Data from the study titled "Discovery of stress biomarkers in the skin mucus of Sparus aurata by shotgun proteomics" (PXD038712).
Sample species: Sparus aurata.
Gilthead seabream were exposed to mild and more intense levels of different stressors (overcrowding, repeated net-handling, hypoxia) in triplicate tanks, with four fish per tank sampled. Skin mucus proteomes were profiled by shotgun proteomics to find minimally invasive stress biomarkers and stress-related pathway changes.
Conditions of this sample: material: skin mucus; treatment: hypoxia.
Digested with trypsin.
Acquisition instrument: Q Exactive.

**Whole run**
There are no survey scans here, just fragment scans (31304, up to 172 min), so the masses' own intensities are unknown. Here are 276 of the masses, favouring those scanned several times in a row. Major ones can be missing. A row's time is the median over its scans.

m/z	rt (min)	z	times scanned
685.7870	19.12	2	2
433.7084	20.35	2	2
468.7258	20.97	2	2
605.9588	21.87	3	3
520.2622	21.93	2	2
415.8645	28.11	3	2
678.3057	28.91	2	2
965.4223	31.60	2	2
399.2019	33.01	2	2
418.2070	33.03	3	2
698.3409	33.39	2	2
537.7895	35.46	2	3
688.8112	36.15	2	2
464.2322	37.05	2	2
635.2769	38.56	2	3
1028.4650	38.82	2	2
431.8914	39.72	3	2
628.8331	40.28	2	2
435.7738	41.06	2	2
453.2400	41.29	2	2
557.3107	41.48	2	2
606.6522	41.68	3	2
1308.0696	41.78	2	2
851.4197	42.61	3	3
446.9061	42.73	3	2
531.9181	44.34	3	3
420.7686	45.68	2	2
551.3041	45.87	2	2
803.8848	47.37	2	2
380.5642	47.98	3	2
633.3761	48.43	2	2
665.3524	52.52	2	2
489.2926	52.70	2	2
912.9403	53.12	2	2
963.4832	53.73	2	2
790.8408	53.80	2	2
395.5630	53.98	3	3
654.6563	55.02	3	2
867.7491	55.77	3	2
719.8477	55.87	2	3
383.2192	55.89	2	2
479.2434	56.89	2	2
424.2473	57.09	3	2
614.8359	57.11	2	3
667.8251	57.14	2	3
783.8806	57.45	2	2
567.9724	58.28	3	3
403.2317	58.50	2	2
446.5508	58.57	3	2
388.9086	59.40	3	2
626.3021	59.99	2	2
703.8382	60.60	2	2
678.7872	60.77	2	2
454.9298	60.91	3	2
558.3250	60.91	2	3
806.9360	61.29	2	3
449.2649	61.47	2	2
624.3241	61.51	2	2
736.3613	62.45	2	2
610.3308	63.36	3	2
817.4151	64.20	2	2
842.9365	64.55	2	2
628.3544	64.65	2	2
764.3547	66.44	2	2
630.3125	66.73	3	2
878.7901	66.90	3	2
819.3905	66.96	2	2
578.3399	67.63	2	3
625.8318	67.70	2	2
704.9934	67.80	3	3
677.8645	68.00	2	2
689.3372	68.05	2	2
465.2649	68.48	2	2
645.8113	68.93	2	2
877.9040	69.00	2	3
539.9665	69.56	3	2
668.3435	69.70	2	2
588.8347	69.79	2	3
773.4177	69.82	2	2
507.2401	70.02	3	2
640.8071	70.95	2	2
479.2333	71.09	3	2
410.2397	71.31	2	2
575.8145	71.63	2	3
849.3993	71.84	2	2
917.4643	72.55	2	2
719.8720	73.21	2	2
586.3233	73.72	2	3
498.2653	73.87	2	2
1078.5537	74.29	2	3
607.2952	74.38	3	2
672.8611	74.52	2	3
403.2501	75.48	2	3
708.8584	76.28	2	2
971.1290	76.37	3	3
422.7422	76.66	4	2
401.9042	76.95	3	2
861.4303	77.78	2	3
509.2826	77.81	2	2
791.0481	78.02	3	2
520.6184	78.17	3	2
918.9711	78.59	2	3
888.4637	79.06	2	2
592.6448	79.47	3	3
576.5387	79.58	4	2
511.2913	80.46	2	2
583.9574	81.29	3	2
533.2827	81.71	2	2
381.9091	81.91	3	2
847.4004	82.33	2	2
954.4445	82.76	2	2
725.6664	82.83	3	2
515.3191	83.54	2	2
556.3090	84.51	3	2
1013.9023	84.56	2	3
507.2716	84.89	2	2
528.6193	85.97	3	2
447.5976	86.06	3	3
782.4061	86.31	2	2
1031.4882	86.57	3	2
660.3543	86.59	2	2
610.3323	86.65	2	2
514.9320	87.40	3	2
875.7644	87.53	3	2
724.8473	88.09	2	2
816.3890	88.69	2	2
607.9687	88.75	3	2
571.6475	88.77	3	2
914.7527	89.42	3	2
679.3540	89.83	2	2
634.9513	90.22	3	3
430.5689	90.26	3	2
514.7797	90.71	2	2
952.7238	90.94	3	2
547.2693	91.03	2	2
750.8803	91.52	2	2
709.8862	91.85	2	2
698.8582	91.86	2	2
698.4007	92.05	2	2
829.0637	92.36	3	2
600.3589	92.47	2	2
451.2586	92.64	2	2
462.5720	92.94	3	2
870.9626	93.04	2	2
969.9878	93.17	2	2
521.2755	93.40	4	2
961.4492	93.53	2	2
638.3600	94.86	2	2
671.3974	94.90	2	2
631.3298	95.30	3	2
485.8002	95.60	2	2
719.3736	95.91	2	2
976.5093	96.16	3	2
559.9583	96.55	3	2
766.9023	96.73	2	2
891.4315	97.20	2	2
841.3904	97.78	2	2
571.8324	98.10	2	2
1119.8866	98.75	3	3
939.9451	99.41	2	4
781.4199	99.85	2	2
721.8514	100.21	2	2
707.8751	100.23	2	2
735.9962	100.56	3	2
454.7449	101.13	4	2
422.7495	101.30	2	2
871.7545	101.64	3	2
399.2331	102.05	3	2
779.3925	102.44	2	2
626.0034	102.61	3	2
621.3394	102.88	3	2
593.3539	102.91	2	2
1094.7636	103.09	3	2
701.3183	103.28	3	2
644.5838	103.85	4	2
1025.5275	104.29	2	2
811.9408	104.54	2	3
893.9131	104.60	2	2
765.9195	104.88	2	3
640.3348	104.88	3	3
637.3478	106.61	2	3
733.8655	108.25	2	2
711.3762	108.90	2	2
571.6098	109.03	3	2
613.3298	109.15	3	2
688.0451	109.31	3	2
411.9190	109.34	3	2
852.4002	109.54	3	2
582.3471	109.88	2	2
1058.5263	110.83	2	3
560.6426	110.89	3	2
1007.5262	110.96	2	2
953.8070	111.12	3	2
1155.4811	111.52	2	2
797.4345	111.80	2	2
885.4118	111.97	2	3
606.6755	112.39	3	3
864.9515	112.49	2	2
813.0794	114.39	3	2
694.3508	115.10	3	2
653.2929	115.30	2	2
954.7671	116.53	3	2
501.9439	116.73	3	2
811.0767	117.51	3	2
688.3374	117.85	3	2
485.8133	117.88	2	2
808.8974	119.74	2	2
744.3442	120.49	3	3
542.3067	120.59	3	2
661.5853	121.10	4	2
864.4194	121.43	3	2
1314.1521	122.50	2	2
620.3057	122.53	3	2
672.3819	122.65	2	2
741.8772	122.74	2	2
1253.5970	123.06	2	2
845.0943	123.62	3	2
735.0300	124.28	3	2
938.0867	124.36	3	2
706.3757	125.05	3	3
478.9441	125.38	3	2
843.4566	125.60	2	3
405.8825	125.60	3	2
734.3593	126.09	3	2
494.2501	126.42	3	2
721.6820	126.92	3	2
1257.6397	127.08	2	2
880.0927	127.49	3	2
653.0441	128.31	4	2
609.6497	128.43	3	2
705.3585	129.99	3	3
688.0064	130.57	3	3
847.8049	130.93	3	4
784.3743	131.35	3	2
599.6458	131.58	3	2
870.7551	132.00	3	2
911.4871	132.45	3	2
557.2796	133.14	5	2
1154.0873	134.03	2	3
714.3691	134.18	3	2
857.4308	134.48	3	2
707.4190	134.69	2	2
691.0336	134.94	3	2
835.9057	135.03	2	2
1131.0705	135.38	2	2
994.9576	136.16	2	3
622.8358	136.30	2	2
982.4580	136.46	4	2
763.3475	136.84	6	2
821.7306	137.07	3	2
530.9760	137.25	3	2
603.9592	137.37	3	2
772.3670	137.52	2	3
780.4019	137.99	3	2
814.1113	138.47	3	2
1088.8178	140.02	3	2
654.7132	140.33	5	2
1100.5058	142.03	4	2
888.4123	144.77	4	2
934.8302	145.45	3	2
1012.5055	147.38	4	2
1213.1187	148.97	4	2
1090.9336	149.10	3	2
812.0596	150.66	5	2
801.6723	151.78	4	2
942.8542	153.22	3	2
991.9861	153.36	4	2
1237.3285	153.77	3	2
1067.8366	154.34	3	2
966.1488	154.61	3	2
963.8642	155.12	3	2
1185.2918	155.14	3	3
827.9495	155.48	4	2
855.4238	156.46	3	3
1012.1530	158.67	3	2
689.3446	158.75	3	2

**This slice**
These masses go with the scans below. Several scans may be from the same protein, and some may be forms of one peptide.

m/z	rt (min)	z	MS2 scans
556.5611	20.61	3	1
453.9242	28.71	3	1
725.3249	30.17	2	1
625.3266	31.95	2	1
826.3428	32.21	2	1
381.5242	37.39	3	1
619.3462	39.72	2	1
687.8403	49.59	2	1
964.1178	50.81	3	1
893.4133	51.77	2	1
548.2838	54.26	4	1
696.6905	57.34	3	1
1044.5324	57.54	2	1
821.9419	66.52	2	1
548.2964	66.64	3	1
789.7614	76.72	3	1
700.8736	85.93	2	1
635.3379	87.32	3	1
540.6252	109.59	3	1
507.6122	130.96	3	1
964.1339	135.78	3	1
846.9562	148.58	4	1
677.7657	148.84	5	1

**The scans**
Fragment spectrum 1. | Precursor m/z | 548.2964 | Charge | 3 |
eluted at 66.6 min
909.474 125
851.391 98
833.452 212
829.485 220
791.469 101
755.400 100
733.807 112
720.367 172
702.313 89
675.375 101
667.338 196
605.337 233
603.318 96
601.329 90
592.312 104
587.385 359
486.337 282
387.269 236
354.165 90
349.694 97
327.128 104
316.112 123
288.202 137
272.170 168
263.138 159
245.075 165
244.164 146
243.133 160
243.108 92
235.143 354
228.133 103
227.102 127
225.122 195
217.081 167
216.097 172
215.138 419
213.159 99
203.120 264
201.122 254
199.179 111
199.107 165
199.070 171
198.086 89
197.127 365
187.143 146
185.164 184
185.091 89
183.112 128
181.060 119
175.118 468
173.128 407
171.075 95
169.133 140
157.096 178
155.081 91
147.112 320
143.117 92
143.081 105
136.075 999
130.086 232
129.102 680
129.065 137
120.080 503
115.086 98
Suggested sequence: ELESQVQNQTVVLR (prob. 99%)
From: Keratin, type II cytoskeletal 8 (LOC115577207, A0A671WU88) (or a close relative)
Peak identities: {"y1": 175.118, "a2": 215.138, "b2-H2O": 225.122, "b2": 243.133, "y2": 288.202, "b3-H2O": 354.165, "y3": 387.269, "y4": 486.337, "y5": 587.385, "y7": 829.485}

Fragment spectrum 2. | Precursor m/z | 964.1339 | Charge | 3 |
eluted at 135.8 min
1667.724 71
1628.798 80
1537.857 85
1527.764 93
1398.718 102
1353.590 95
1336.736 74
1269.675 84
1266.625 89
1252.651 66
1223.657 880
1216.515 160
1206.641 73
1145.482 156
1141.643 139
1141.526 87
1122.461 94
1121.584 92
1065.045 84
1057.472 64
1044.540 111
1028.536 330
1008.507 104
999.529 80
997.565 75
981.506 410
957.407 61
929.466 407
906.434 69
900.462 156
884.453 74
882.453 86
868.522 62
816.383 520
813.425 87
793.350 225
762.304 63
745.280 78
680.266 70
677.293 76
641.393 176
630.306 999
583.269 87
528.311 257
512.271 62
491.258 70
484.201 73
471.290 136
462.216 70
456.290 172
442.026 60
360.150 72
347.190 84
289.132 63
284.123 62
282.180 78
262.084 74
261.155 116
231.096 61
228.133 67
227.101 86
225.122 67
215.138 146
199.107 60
Suggested sequence: GSNTC[Carbamidomethyl]ELIFEDC[Carbamidomethyl]KIPEENILGPLNK (prob. 99%)
From: Isovaleryl-CoA dehydrogenase, mitochondrial (IVD, A0A671YL62)
Peak identities: {"y2": 261.155, "b4": 360.150, "y4": 471.290, "y5": 528.311, "PEENI internal": 583.269, "y6": 641.393, "b7-NH3": 745.280, "b7": 762.304, "y8": 868.522, "y9": 997.565, "y17^2": 1008.507, "y18^2": 1065.045, "y19^2": 1121.584, "y11-NH3": 1206.641, "y11": 1223.657, "y12": 1336.736, "b14": 1667.724}
Apparently also in the isolation window: VSLTEEQLVLWPADAEK (2+), giving y3 347.190, y4 462.216, y6 630.306, y7 816.383, b8 900.462, y8 929.466, b9 999.529, y9 1028.536, y11 1269.675, y12 1398.718, y13 1527.764, y14 1628.798

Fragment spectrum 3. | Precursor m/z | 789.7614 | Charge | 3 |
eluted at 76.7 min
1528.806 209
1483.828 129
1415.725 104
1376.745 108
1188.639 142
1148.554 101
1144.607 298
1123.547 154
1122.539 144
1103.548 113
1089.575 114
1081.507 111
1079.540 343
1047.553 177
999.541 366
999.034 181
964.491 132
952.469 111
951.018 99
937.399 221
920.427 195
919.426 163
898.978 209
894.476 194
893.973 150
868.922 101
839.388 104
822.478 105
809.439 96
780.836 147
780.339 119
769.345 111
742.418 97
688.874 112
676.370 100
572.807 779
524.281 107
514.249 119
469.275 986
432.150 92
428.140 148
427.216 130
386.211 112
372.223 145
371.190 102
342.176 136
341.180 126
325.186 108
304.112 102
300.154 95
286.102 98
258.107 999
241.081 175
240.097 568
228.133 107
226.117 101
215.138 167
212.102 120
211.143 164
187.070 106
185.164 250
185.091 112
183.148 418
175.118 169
Suggested sequence: EQIPITDSPVVVQQHNIPPQK (prob. 90%)
From: Nuclear pore complex protein Nup155 (NUP155, A0A671YH61)
Peak identities: {"b2-H2O": 240.097, "b2-NH3": 241.081, "b2": 258.107, "TDS-H2O internal": 286.102, "TDS internal": 304.112, "NIP internal": 325.186, "b3": 371.190, "y3": 372.223, "PITD internal": 427.216, "y4": 469.275, "PITDS internal": 514.249, "y13^2": 742.418, "y16^2": 893.973, "y16^2 13C": 894.476, "y18^2": 999.034, "y18^2 13C": 999.541, "y9": 1089.575, "y10": 1188.639, "y13": 1483.828}

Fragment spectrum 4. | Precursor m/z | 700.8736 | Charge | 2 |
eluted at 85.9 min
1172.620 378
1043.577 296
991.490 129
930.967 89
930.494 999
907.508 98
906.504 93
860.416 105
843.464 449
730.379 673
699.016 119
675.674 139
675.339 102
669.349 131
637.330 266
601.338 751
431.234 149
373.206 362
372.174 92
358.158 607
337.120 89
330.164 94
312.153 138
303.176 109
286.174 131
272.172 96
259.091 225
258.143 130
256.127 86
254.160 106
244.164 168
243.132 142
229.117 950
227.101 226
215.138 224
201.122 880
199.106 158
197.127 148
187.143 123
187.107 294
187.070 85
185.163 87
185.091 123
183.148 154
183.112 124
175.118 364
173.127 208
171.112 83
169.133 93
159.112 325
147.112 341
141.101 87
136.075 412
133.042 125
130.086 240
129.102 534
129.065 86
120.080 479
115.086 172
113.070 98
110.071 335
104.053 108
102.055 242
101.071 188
Suggested sequence: VEQ[Deamidated]LSLEGLQQR (prob. 99%)
From: Niban apoptosis regulator 2b (NIBAN2, A0A671VY60)
Peak identities: {"Imm-Q": 101.071, "Imm-E": 102.055, "GL internal": 171.112, "y1": 175.118, "EG internal": 187.070, "a2": 201.122, "Q[Deamidated]L-CO internal": 215.138, "b2": 229.117, "Q[Deamidated]L internal": 243.132, "EQ[Deamidated] internal": 259.091, "y2": 303.176, "a3": 330.164, "b3": 358.158, "EQ[Deamidated]L internal": 372.174, "y3": 431.234, "y5": 601.338, "y6": 730.379, "y7": 843.464, "y8": 930.494, "y9": 1043.577, "y10": 1172.620}

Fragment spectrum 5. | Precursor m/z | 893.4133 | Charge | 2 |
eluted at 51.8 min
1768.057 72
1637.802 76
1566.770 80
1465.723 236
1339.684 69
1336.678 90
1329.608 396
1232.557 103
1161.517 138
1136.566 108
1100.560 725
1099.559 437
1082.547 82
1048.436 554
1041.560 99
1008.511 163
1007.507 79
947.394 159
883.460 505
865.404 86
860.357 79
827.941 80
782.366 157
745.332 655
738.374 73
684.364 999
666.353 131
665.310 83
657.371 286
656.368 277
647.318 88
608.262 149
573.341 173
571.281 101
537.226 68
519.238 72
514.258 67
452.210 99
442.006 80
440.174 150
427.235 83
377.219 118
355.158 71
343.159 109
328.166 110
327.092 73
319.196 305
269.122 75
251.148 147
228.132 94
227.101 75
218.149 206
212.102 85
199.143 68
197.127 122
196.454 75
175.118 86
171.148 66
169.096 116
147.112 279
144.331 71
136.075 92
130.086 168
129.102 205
Suggested sequence: GGIDNPAITSDPEQEDK (prob. 99%)
From: Rho GTPase activating protein 5 (ARHGAP5, A0A671VYX3)
Peak identities: {"y1-H2O": 129.102, "y1-NH3": 130.086, "y1": 147.112, "b3": 228.132, "b4": 343.159, "PEQ internal": 355.158, "b5-NH3": 440.174, "y4": 519.238, "b6-NH3": 537.226, "b7-NH3": 608.262, "y12^2": 665.310, "b8": 738.374, "y6": 745.332, "y7": 860.357, "y8": 947.394, "y9": 1048.436, "y10": 1161.517, "y11": 1232.557, "y12": 1329.608}
Apparently also in the isolation window: EREVGIPPEQSLETAK (2+), giving y2 218.149, y3 319.196, b4 514.258, b5 571.281, b6 684.364, b9 1007.507, y10 1099.559

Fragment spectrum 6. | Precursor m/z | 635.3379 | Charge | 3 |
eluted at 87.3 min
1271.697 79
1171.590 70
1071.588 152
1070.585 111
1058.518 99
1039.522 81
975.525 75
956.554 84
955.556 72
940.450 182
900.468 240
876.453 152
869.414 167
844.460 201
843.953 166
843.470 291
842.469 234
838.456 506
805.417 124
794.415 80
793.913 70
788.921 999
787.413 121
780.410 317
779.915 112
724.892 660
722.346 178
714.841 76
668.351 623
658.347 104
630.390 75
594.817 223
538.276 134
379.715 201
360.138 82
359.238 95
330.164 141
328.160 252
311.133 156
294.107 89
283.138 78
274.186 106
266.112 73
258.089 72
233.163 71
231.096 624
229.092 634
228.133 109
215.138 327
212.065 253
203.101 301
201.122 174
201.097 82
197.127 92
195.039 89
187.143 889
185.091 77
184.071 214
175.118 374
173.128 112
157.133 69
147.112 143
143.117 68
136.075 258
Suggested sequence: NNVQLFLTTDRNEALR (prob. 99%)
From: Cytosolic 5'-nucleotidase 1B-like (LOC115586106, A0A671YJJ7)
Peak identities: {"y1": 175.118, "TT-H2O internal": 185.091, "LT-CO internal": 187.143, "LT-H2O internal": 197.127, "a2": 201.097, "TT internal": 203.101, "b2-NH3": 212.065, "LT internal": 215.138, "VQ internal": 228.133, "b2": 229.092, "b3-NH3": 311.133, "b3": 328.160, "y3": 359.238, "y6^2": 379.715, "y9^2": 538.276, "y10^2": 594.817, "y11^2": 668.351, "y12^2": 724.892, "y13-H2O^2": 779.915, "y13-NH3^2": 780.410, "y13^2": 788.921, "y14^2": 838.456, "y9-NH3": 1058.518, "y10-NH3": 1171.590}

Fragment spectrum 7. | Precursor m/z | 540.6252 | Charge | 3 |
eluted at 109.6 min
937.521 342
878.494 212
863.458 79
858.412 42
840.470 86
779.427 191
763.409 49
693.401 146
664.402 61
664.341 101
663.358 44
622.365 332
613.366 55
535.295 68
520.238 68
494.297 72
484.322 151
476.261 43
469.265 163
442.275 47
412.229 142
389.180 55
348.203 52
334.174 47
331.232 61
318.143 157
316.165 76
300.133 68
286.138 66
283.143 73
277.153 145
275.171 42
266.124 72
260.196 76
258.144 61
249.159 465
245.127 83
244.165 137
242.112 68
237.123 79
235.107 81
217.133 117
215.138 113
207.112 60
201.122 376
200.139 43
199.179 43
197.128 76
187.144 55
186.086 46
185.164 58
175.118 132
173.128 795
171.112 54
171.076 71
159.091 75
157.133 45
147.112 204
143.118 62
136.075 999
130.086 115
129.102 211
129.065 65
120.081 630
Suggested sequence: LYFSTAPFAPLHQK (prob. 99%)
From: Nuclear pore complex protein Nup155 (NUP155, A0A671YH61)
Peak identities: {"Imm-F": 120.081, "y1-H2O": 129.102, "y1-NH3": 130.086, "Imm-Y": 136.075, "y1": 147.112, "FS-CO internal": 207.112, "PF-CO internal": 217.133, "FS internal": 235.107, "PF internal": 245.127, "a2": 249.159, "y2-NH3": 258.144, "HQ internal": 266.124, "y2": 275.171, "b2": 277.153, "APF internal": 316.165, "PLH internal": 348.203, "y3": 412.229, "y8^2": 469.265, "PLHQ internal": 476.261, "y5": 622.365, "PFAPLH internal": 663.358, "b12-H2O^2": 664.341, "y6": 693.401, "y7": 840.470, "y8": 937.521}
Apparently also in the isolation window: SLVDAVYALK (2+), giving b2 201.122, y2 260.196, y3 331.232, y4 494.297, y6 664.402, y7 779.427, y8 878.494

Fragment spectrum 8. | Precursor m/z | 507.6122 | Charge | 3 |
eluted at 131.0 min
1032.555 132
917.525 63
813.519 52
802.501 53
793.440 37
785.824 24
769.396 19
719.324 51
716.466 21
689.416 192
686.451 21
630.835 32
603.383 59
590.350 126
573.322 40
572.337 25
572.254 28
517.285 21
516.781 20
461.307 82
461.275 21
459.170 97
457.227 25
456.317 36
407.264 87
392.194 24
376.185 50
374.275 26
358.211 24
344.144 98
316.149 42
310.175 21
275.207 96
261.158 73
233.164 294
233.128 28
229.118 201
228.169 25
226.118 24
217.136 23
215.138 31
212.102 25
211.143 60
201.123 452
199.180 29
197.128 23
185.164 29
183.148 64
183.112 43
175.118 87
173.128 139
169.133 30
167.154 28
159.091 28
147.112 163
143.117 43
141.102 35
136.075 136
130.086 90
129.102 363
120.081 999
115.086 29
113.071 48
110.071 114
Suggested sequence: FLDLDDIVESVKK (prob. 99%)
From: Keratin, type II cytoskeletal 8 (LOC115577207, A0A671WU88) (or a close relative)
Peak identities: {"Imm-F": 120.081, "y1-H2O": 129.102, "y1-NH3": 130.086, "y1": 147.112, "LD-CO internal": 201.123, "VK internal": 228.169, "LD internal": 229.118, "a2": 233.164, "b2": 261.158, "y2": 275.207, "VES internal": 316.149, "DLD internal": 344.144, "y3": 374.275, "b3": 376.185, "LDLD internal": 457.227, "DLDD internal": 459.170, "y4": 461.307, "y9^2": 516.781, "y9^2 13C": 517.285, "y5-H2O": 572.337, "y10^2": 573.322, "y5": 590.350, "y11^2": 630.835, "y6": 689.416, "b6": 719.324, "y7": 802.501, "y8": 917.525, "y9": 1032.555}

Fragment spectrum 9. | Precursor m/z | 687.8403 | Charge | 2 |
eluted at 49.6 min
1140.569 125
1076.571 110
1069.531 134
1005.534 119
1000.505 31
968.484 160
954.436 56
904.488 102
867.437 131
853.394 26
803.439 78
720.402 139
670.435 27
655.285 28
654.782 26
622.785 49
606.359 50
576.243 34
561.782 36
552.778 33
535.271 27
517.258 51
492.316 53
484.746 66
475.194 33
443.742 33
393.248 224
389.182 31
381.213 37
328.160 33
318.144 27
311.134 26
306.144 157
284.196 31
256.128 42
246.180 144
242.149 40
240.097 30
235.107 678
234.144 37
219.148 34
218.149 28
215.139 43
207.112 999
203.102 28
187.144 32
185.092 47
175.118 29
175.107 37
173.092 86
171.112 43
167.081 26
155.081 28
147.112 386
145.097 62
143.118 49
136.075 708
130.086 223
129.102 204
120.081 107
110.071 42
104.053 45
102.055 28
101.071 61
Suggested sequence: AYATTM[Oxidation]NNVFVK (prob. 99%)
From: Lipoxygenase domain-containing protein (LOC115591220, A0A671X1L3)
Peak identities: {"Imm-M": 104.053, "Imm-F": 120.081, "y1-H2O": 129.102, "y1-NH3": 130.086, "Imm-Y": 136.075, "AT-CO internal": 145.097, "y1": 147.112, "AT-H2O internal": 155.081, "AT internal": 173.092, "TT-CO internal": 175.107, "TT-H2O internal": 185.092, "TT internal": 203.102, "a2": 207.112, "b2": 235.107, "y2": 246.180, "b3": 306.144, "NNV internal": 328.160, "b4-H2O": 389.182, "y3": 393.248, "M[Oxidation]NNV internal": 475.194, "y8^2": 484.746, "y4": 492.316, "y9^2": 535.271, "y10-H2O^2": 561.782, "y5": 606.359, "y6": 720.402, "y7-CH4SO": 803.439, "y7": 867.437, "y8-CH4SO": 904.488, "y8": 968.484, "y9-CH4SO": 1005.534, "y9": 1069.531, "y10-CH4SO": 1076.571, "y10": 1140.569}

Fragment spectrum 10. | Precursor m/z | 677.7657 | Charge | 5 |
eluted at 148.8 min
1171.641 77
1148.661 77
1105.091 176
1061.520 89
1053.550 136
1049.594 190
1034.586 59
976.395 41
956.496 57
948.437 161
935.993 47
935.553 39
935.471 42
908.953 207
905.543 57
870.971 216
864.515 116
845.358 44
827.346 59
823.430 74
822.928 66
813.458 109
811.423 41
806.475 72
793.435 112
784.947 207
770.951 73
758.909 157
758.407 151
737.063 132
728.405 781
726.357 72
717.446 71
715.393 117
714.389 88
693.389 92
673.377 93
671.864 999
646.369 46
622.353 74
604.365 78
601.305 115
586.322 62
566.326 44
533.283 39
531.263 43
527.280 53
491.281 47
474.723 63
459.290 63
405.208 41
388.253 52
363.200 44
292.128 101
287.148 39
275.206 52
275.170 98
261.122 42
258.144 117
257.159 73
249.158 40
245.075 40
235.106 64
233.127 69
Suggested sequence: FRAPELLFRPDLIGDESSGIHEVLAYAIQK (prob. 99%)
From: Actin related protein 1B (ACTR1A, A0A671VYM3)
Peak identities: {"AY internal": 235.106, "DE internal": 245.075, "y2-H2O": 257.159, "y2-NH3": 258.144, "y2": 275.170, "b2-NH3": 287.148, "y3": 388.253, "y4": 459.290, "y10^2": 586.322, "b5": 601.305, "y5": 622.353, "b11^2": 671.864, "y6": 693.389, "b6": 714.389, "b12^2": 728.405, "y14^2": 758.407, "y14^2 13C": 758.909, "b13^2": 784.947, "y7": 806.475, "b14^2": 813.458, "y15^2": 822.928, "y15^2 13C": 823.430, "b15^2": 870.971, "y8": 905.543, "y17^2": 908.953, "y18-H2O^2": 956.496, "y9": 1034.586, "y10": 1171.641}

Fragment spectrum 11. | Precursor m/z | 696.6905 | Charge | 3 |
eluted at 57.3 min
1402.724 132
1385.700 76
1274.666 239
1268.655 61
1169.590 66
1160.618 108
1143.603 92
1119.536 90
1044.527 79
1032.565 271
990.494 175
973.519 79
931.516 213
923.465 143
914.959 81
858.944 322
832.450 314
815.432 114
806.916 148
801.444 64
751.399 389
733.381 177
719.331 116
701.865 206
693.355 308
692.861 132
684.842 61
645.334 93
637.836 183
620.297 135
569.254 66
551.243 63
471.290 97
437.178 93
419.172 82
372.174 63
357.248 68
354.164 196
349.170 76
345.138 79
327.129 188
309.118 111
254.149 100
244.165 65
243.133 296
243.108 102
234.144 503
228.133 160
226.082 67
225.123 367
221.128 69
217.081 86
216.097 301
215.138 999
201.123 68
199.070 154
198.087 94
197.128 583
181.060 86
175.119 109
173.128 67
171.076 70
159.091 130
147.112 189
Compared with scan 1, this peptide measures about 445.18 Da heavier. The peaks in common include that scan's b2. Moved by the same mass: scan 1's y1 to 620.297 (y5 here), y2 to 733.381 (y6 here), y3 to 832.450 (y7 here), y4 to 931.516 (y8 here), y5 to 1032.565 (y9 here).
Suggested sequence: ELESQVQNQTVVLRDDSK (prob. 99%)
From: Keratin, type II cytoskeletal 8 (LOC115577207, A0A671WU88) (or a close relative)
Peak identities: {"y1": 147.112, "TV-CO internal": 173.128, "SQ-H2O internal": 198.087, "ES-H2O internal": 199.070, "TV internal": 201.123, "a2": 215.138, "SQ internal": 216.097, "ES internal": 217.081, "b2-H2O": 225.123, "QV internal": 228.133, "y2": 234.144, "QN internal": 243.108, "b2": 243.133, "ESQ-H2O internal": 327.129, "ESQ internal": 345.138, "y3": 349.170, "b3-H2O": 354.164, "b3": 372.174, "b5-H2O": 569.254, "y5": 620.297, "y11^2": 637.836, "y12-H2O^2": 692.861, "y12-NH3^2": 693.355, "y12^2": 701.865, "y6": 733.381, "y13^2": 751.399, "y14-NH3^2": 806.916, "y14^2": 815.432, "y7": 832.450, "y15^2": 858.944, "y16-NH3^2": 914.959, "y16^2": 923.465, "y8": 931.516, "y9": 1032.565, "p^2": 1044.527, "y10-NH3": 1143.603, "y10": 1160.618, "y11": 1274.666, "y12-NH3": 1385.700, "y12": 1402.724}

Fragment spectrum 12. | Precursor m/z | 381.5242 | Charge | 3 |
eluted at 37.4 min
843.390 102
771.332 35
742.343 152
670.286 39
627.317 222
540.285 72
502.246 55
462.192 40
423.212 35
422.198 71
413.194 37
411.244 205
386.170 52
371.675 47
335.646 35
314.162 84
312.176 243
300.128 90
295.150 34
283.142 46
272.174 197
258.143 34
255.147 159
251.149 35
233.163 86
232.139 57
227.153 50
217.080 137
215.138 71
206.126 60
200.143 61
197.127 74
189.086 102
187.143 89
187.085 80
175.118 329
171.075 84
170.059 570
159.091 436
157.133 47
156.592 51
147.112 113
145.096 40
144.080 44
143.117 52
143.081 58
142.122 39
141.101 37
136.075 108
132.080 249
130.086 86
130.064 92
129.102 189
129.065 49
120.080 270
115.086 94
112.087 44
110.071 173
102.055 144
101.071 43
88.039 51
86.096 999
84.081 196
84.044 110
Suggested sequence: WITDSEVHR (prob. 99%)
From: a variant or close relative of Lipoxygenase domain-containing protein (LOC115591220, A0A671X1L3)
Peak identities: {"Imm-E-H2O": 84.044, "Imm-L/I": 86.096, "Imm-D": 88.039, "Imm-E": 102.055, "Imm-H": 110.071, "Imm-R-NH3": 112.087, "y2^2": 156.592, "Imm-W": 159.091, "y1": 175.118, "IT-CO internal": 187.143, "TD-CO internal": 189.086, "IT-H2O internal": 197.127, "y3^2": 206.126, "IT internal": 215.138, "TD internal": 217.080, "a2": 272.174, "y2-NH3": 295.150, "y2": 312.176, "y5^2": 314.162, "y6^2": 371.675, "y3": 411.244, "y7-H2O^2": 413.194, "y7^2": 422.198, "y4": 540.285, "y5": 627.317, "y6": 742.343, "y7": 843.390}

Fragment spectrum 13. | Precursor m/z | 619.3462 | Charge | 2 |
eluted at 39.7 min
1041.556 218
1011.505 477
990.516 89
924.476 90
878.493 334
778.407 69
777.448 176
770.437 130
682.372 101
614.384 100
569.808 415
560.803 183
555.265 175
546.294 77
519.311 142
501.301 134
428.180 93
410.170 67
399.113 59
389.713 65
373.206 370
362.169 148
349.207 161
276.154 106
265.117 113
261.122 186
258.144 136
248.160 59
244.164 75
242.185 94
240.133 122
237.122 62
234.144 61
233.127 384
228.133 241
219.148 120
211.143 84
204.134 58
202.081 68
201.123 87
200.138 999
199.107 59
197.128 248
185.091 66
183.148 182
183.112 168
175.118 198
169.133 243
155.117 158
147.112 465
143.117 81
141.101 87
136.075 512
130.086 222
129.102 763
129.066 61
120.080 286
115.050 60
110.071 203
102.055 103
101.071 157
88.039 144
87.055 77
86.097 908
Suggested sequence: VPYTYLKPEK (prob. 99%)
From: Lipoxygenase domain-containing protein (LOC115591220, A0A671X1L3)
Peak identities: {"Imm-L/I": 86.097, "Imm-E": 102.055, "y1-H2O": 129.102, "y1-NH3": 130.086, "Imm-Y": 136.075, "y1": 147.112, "a2": 169.133, "b2": 197.128, "y2-H2O": 258.144, "y2": 276.154, "PYT internal": 362.169, "y3": 373.206, "YTY-H2O internal": 410.170, "YTY internal": 428.180, "y4": 501.301, "b9^2": 546.294, "y9-H2O^2": 560.803, "y9^2": 569.808, "y5": 614.384, "y6": 777.448, "y7": 878.493, "y8": 1041.556}

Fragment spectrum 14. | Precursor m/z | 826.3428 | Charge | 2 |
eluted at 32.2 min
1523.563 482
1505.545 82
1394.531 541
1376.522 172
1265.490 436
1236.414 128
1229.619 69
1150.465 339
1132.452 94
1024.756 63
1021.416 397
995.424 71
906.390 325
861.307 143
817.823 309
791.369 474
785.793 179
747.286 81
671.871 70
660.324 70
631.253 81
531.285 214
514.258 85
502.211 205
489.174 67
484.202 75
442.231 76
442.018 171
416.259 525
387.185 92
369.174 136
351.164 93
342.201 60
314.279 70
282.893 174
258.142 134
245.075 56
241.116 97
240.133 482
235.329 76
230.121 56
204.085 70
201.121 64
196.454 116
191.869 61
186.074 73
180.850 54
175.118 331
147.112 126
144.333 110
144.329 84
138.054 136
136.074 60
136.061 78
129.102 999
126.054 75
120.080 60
Suggested sequence: KEEDEDDMEDLQR (prob. 99%)
From: Charged multivesicular body protein 4Bb (LOC115585719, A0A671VWL8)
Peak identities: {"y1": 175.118, "b2-H2O": 240.133, "b2-NH3": 241.116, "ED internal": 245.075, "b2": 258.142, "b3-H2O": 369.174, "b3": 387.185, "y3": 416.259, "b4-H2O": 484.202, "b4": 502.211, "y4-NH3": 514.258, "y4": 531.285, "b5": 631.253, "y5": 660.324, "y6": 791.369, "p-NH3^2": 817.823, "b7": 861.307, "y7": 906.390, "y8": 1021.416, "y9-H2O": 1132.452, "y9": 1150.465, "b10": 1236.414, "y10": 1265.490, "y11-H2O": 1376.522, "y11": 1394.531, "y12": 1523.563}

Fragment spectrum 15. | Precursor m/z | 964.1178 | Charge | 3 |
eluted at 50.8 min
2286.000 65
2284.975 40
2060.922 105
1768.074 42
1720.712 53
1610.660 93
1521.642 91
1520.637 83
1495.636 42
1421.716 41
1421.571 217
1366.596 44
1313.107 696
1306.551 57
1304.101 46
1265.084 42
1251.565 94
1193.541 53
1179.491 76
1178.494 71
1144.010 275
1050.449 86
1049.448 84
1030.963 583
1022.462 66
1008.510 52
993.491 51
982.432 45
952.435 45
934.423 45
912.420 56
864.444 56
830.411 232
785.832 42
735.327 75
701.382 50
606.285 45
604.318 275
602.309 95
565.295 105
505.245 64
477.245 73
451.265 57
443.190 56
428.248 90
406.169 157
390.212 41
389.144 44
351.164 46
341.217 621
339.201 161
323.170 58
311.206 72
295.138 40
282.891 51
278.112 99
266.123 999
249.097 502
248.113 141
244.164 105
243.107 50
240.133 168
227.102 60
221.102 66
Suggested sequence: HQPAAVPEPPQKDEDEEEYVSSSPPK (prob. 99%)
From: Death-associated protein (DAP, A0A671VVP4)
Peak identities: {"PE internal": 227.102, "PAA internal": 240.133, "y2": 244.164, "b2-H2O": 248.113, "b2-NH3": 249.097, "b2": 266.123, "PPQ internal": 323.170, "PAAV internal": 339.201, "y3": 341.217, "y4": 428.248, "PPQK internal": 451.265, "b5": 505.245, "PAAVPE internal": 565.295, "y6": 602.309, "b6": 604.318, "b8": 830.411, "y8": 864.444, "y17^2": 982.432, "y9": 993.491, "y18^2": 1030.963, "y20^2": 1144.010, "y21^2": 1193.541, "y11": 1251.565, "y24-H2O^2": 1304.101, "y24^2": 1313.107, "y12": 1366.596, "y13": 1495.636, "y14": 1610.660, "y18": 2060.922}

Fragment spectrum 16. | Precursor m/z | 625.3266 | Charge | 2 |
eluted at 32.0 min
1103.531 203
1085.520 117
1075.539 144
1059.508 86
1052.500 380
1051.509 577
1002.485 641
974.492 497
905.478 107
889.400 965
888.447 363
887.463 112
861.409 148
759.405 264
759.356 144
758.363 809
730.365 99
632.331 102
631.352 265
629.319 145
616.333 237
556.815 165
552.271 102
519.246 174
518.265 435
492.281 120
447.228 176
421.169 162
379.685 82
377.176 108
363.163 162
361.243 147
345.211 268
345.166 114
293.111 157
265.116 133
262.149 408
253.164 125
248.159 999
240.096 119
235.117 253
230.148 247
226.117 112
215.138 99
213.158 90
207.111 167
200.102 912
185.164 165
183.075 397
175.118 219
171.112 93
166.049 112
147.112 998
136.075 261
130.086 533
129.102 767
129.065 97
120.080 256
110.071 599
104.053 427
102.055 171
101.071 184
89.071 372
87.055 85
Suggested sequence: LRETEEMLTK (prob. 99%)
From: Charged multivesicular body protein 4Bb (LOC115585719, A0A671VWL8)
Peak identities: {"Imm-E": 102.055, "Imm-M": 104.053, "y1-H2O": 129.102, "y1-NH3": 130.086, "y1": 147.112, "y2-H2O": 230.148, "y2": 248.159, "b2-NH3": 253.164, "y3": 361.243, "b6^2": 379.685, "y4": 492.281, "b9^2": 552.271, "b5": 629.319, "a6": 730.365, "b6": 758.363, "a7": 861.409, "b7": 889.400, "a8": 974.492, "b8": 1002.485, "a9": 1075.539, "b9-H2O": 1085.520, "b9": 1103.531}

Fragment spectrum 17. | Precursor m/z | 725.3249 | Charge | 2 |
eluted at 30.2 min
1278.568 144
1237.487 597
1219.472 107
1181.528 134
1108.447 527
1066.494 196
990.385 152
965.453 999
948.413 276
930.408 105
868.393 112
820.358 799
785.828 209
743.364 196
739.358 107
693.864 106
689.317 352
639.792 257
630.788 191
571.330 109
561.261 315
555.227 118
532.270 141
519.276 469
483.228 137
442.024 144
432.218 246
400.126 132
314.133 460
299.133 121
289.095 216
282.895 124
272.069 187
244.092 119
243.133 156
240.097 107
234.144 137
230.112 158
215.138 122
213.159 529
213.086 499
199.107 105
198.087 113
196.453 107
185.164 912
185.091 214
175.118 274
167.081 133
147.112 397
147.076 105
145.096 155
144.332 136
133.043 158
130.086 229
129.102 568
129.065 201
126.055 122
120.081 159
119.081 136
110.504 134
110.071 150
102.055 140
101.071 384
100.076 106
Suggested sequence: VLEC[Carbamidomethyl]QMQEQER (prob. 99%)
From: Myosin VAb (LOC115586439, A0A671VPV9)
Peak identities: {"Imm-Q": 101.071, "Imm-E": 102.055, "Imm-C(cam)": 133.043, "y1": 175.118, "a2": 185.164, "b2": 213.159, "y3": 432.218, "y4": 561.261, "y5": 689.317, "y6": 820.358, "y7-H2O": 930.408, "y7": 948.413, "y8": 1108.447, "y9-H2O": 1219.472, "y9": 1237.487}

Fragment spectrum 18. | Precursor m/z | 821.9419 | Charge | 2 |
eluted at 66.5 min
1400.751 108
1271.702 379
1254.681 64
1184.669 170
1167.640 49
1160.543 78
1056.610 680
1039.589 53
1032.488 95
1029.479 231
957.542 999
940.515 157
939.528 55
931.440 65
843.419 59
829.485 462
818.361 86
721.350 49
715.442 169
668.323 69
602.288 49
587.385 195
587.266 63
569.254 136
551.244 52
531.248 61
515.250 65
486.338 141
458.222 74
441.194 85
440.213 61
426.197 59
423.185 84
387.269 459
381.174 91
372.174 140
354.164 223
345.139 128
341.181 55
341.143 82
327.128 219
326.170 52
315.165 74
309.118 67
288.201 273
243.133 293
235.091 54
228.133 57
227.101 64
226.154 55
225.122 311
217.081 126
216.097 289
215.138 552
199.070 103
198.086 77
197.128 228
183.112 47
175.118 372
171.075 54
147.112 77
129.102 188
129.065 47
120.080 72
The same neutral mass as scan 1, at another charge and at about the same time. Shared peaks include scan 1's b2, y1, y2, y3, y4, y5 and y7.
Suggested sequence: ELESQVQNQTVVLR (prob. 99%)
From: Keratin, type II cytoskeletal 8 (LOC115577207, A0A671WU88) (or a close relative)
Peak identities: {"y1": 175.118, "SQ-H2O internal": 198.086, "ES-H2O internal": 199.070, "a2": 215.138, "SQ internal": 216.097, "ES internal": 217.081, "b2-H2O": 225.122, "QV internal": 228.133, "b2": 243.133, "y2": 288.201, "SQV internal": 315.165, "ESQ-H2O internal": 327.128, "ESQ internal": 345.139, "b3-H2O": 354.164, "b3": 372.174, "y3": 387.269, "b4-H2O": 441.194, "LESQ internal": 458.222, "y4": 486.338, "b5-H2O": 569.254, "b5": 587.266, "y5": 587.385, "b6-H2O": 668.323, "y6": 715.442, "y7": 829.485, "y8-H2O": 939.528, "y8-NH3": 940.515, "y8": 957.542, "y9-NH3": 1039.589, "y9": 1056.610, "y10-NH3": 1167.640, "y10": 1184.669, "y11-NH3": 1254.681, "y11": 1271.702, "y12": 1400.751}

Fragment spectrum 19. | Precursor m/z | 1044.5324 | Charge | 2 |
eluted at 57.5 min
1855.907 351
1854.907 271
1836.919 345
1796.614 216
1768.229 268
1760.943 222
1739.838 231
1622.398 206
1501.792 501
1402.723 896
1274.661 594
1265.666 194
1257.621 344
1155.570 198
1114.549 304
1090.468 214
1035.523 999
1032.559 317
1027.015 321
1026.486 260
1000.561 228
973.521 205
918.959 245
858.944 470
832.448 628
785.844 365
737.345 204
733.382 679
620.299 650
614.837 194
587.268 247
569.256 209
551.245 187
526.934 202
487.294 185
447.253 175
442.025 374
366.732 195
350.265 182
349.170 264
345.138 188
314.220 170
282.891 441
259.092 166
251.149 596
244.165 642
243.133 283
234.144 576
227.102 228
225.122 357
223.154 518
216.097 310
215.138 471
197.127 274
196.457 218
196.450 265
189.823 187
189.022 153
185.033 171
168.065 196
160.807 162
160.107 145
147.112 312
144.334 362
Same neutral mass as scan 11, at another charge and at about the same time. The peaks in common include that scan's y3, y5, y6, y7, y9, y11, y12 and y15^2.
Suggested sequence: ELESQVQNQTVVLRDDSK (prob. 99%)
From: Keratin, type II cytoskeletal 8 (LOC115577207, A0A671WU88) (or a close relative)
Peak identities: {"y1": 147.112, "a2": 215.138, "SQ internal": 216.097, "b2-H2O": 225.122, "y2": 234.144, "b2": 243.133, "ESQ internal": 345.138, "y3": 349.170, "b5-H2O": 569.256, "b5": 587.268, "y5": 620.299, "y6": 733.382, "y7": 832.448, "y15^2": 858.944, "b16-H2O^2": 918.959, "y9": 1032.559, "p-H2O^2": 1035.523, "y11": 1274.661, "y12": 1402.723, "y13": 1501.792, "b16": 1854.907, "b16 13C": 1855.907}

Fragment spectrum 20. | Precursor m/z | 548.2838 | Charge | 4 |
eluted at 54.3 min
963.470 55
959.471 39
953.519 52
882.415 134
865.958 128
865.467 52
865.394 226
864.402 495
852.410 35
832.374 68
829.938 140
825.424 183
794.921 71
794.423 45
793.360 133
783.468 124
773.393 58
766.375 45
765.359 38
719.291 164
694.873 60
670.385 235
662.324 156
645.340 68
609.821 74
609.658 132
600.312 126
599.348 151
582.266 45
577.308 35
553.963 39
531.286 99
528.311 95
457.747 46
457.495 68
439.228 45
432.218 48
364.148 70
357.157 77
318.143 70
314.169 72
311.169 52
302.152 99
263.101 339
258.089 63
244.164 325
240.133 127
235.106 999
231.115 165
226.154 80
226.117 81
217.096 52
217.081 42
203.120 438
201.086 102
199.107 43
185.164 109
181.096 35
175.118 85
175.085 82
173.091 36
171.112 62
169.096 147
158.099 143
Suggested sequence: DFTPAAAQVAHQKPQPC[Carbamidomethyl]VPK (prob. 99%)
From: Death-associated protein (DAP, A0A671VVP4)
Peak identities: {"y2-H2O": 226.154, "a2": 235.106, "PAA internal": 240.133, "y2": 244.164, "b2": 263.101, "PAAA internal": 311.169, "PC[Carbamidomethyl]V internal": 357.157, "b3": 364.148, "PAAAQ internal": 439.228, "y17^4": 457.495, "y17^4 13C": 457.747, "y16^3": 577.308, "PQPC[Carbamidomethyl]V internal": 582.266, "y5": 600.312, "y17^3": 609.658, "y10^2": 609.821, "y11^2": 645.340, "y12^2": 694.873, "y14^2": 794.423, "y14^2 13C": 794.921, "y7": 825.424, "y15^2": 829.938, "y8": 953.519}
Apparently also in the isolation window: EALLAAGPQVK (2+), giving b2 201.086, b3 314.169, y5 528.311, y6 599.348, y7 670.385, y8 783.468

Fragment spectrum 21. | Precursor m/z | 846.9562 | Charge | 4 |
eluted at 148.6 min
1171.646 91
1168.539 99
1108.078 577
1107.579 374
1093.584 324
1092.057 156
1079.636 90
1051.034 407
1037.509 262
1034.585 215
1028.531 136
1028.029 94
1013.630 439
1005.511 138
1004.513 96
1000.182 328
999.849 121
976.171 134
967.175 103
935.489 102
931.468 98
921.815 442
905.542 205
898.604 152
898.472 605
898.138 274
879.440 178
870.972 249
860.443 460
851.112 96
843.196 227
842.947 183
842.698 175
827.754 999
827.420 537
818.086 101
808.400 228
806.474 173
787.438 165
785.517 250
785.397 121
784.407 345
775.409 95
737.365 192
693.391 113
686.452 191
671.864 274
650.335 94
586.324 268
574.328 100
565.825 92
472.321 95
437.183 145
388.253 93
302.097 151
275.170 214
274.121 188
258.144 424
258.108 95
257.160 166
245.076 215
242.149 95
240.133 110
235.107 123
Same neutral mass as scan 10, in a different charge state and at about the same time. Recurring here: scan 10's y2, y3, y6, y7, y8, y9, y10 and y10^2.
Suggested sequence: FRAPELLFRPDLIGDESSGIHEVLAYAIQK (prob. 90%)
From: Actin related protein 1B (ACTR1A, A0A671VYM3)
Peak identities: {"AY internal": 235.107, "IQ internal": 242.149, "DE internal": 245.076, "y2-H2O": 257.160, "y2-NH3": 258.144, "y2": 275.170, "GDE internal": 302.097, "y3": 388.253, "b9^2": 565.825, "y10^2": 586.324, "b11^2": 671.864, "y6": 693.391, "b21^3": 784.407, "y7": 806.474, "b22^3": 827.420, "b22^3 13C": 827.754, "p-NH3^4": 842.698, "p-NH3^4 13C": 842.947, "p-NH3^4 13C2": 843.196, "b23^3": 860.443, "b15^2": 870.972, "b24^3": 898.138, "b24^3 13C": 898.472, "y8": 905.542, "b25^3": 921.815, "b16^2": 935.489, "b26^3": 976.171, "b27^3": 999.849, "b27^3 13C": 1000.182, "y9": 1034.585, "b19^2": 1051.034, "b20^2": 1107.579, "b20^2 13C": 1108.078, "y10": 1171.646}

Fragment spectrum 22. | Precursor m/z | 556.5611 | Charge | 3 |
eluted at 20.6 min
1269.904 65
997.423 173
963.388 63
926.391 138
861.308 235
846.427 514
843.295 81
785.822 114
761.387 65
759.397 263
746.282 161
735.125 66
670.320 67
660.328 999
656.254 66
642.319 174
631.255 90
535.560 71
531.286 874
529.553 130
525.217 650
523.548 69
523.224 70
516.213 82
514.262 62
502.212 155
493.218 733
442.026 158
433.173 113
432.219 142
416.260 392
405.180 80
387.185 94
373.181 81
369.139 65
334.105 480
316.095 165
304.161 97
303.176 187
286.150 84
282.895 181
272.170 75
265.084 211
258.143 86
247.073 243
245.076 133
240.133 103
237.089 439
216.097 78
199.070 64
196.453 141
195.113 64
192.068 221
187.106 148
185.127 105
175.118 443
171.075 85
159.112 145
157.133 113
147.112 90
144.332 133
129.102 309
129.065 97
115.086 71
Compared with scan 14, the neutral mass is about 15.99 Da heavier. Shared peaks include that scan's b3, b4, b5, b7, y1, y3, y4 and y5.
Suggested sequence: KEEDEDDM[Oxidation]EDLQR (prob. 99%)
From: Charged multivesicular body protein 4Bb (LOC115585719, A0A671VWL8)
Peak identities: {"y1": 175.118, "b2-H2O": 240.133, "b2": 258.143, "y2-NH3": 286.150, "y2": 303.176, "b3": 387.185, "y3": 416.260, "b4": 502.212, "y4-NH3": 514.262, "y4": 531.286, "b5": 631.255, "y5-H2O": 642.319, "y5": 660.328, "b6": 746.282, "b7-H2O": 843.295, "b7": 861.308}

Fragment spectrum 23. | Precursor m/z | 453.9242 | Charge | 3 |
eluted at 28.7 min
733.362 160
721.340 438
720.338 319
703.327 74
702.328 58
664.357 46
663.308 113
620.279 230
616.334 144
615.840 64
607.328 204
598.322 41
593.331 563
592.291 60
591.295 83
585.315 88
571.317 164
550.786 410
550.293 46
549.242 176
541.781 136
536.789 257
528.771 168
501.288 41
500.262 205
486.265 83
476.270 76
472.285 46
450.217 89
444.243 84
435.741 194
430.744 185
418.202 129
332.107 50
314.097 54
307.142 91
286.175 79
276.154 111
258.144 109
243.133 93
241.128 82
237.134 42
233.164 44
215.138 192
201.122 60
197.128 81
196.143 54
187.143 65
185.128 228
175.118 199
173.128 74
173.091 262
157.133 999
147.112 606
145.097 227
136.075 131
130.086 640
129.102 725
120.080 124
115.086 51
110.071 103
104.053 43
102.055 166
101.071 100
Suggested sequence: TRIEVRDETLK (prob. 99%)
From: Lipoxygenase domain-containing protein (LOC115591220, A0A671X1L3)
Peak identities: {"Imm-E": 102.055, "y1-H2O": 129.102, "y1-NH3": 130.086, "y1": 147.112, "y4-NH3^2": 237.134, "b2-NH3": 241.128, "y7^2": 430.744, "b7^2": 435.741, "b8^2": 500.262, "b9-H2O^2": 541.781, "b9^2": 550.786, "b10-H2O^2": 598.322, "b10^2": 607.328}

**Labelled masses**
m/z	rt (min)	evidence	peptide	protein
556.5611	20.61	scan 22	KEEDEDDM[Oxidation]EDLQR	Charged multivesicular body protein 4Bb (A0A671VWL8)
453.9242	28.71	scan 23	TRIEVRDETLK	Lipoxygenase domain-containing protein (A0A671X1L3)
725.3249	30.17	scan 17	VLEC[Carbamidomethyl]QMQEQER	Myosin VAb (A0A671VPV9)
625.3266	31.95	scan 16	LRETEEMLTK	Charged multivesicular body protein 4Bb (A0A671VWL8)
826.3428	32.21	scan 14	KEEDEDDMEDLQR	Charged multivesicular body protein 4Bb (A0A671VWL8)
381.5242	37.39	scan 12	WITDSEVHR	a variant or close relative of Lipoxygenase domain-containing protein (A0A671X1L3)
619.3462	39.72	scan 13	VPYTYLKPEK	Lipoxygenase domain-containing protein (A0A671X1L3)
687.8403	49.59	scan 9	AYATTM[Oxidation]NNVFVK	Lipoxygenase domain-containing protein (A0A671X1L3)
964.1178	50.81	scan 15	HQPAAVPEPPQKDEDEEEYVSSSPPK	DAP
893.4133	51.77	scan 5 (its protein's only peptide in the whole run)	GGIDNPAITSDPEQEDK	ARHGAP5 (rests on one peptide)
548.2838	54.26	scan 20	DFTPAAAQVAHQKPQPC[Carbamidomethyl]VPK	DAP
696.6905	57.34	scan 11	ELESQVQNQTVVLRDDSK	Keratin, type II cytoskeletal 8 (A0A671WU88) (or a close relative)
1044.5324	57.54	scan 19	ELESQVQNQTVVLRDDSK	Keratin, type II cytoskeletal 8 (A0A671WU88) (or a close relative)
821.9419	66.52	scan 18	ELESQVQNQTVVLR	Keratin, type II cytoskeletal 8 (A0A671WU88) (or a close relative)
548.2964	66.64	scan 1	ELESQVQNQTVVLR	Keratin, type II cytoskeletal 8 (A0A671WU88) (or a close relative)
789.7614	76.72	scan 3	EQIPITDSPVVVQQHNIPPQK	NUP155
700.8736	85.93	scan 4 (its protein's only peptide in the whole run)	VEQ[Deamidated]LSLEGLQQR	NIBAN2 (rests on one peptide)
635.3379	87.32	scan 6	NNVQLFLTTDRNEALR	Cytosolic 5'-nucleotidase 1B-like (A0A671YJJ7)
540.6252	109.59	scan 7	LYFSTAPFAPLHQK	NUP155
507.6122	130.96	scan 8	FLDLDDIVESVKK	Keratin, type II cytoskeletal 8 (A0A671WU88) (or a close relative)
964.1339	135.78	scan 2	GSNTC[Carbamidomethyl]ELIFEDC[Carbamidomethyl]KIPEENILGPLNK	IVD
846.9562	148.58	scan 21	FRAPELLFRPDLIGDESSGIHEVLAYAIQK	ACTR1A
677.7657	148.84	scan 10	FRAPELLFRPDLIGDESSGIHEVLAYAIQK	ACTR1A

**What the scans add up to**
- Scans 1, 8, 11, 18 and 19: 3 peptides of Keratin, type II cytoskeletal 8 (LOC115577207, A0A671WU88). These scans cover residues 180-197 and 199-211 of its 434 residues.
- Scans 3 and 7: 2 peptides of Nuclear pore complex protein Nup155 (NUP155, A0A671YH61). These scans cover residues 360-373 and 476-496 of its 1367 residues.
- Scans 9, 12, 13 and 23: 4 peptides of Lipoxygenase domain-containing protein (LOC115591220, A0A671X1L3) or of its close relatives.
- Scans 14, 16 and 22: 2 peptides of Charged multivesicular body protein 4Bb (LOC115585719, A0A671VWL8). These scans cover residues 27-36 and 204-216 of its 222 residues.
- Scans 15 and 20: 2 peptides of Death-associated protein (DAP, A0A671VVP4). These scans cover residues 30-55 and 70-89 of its 105 residues.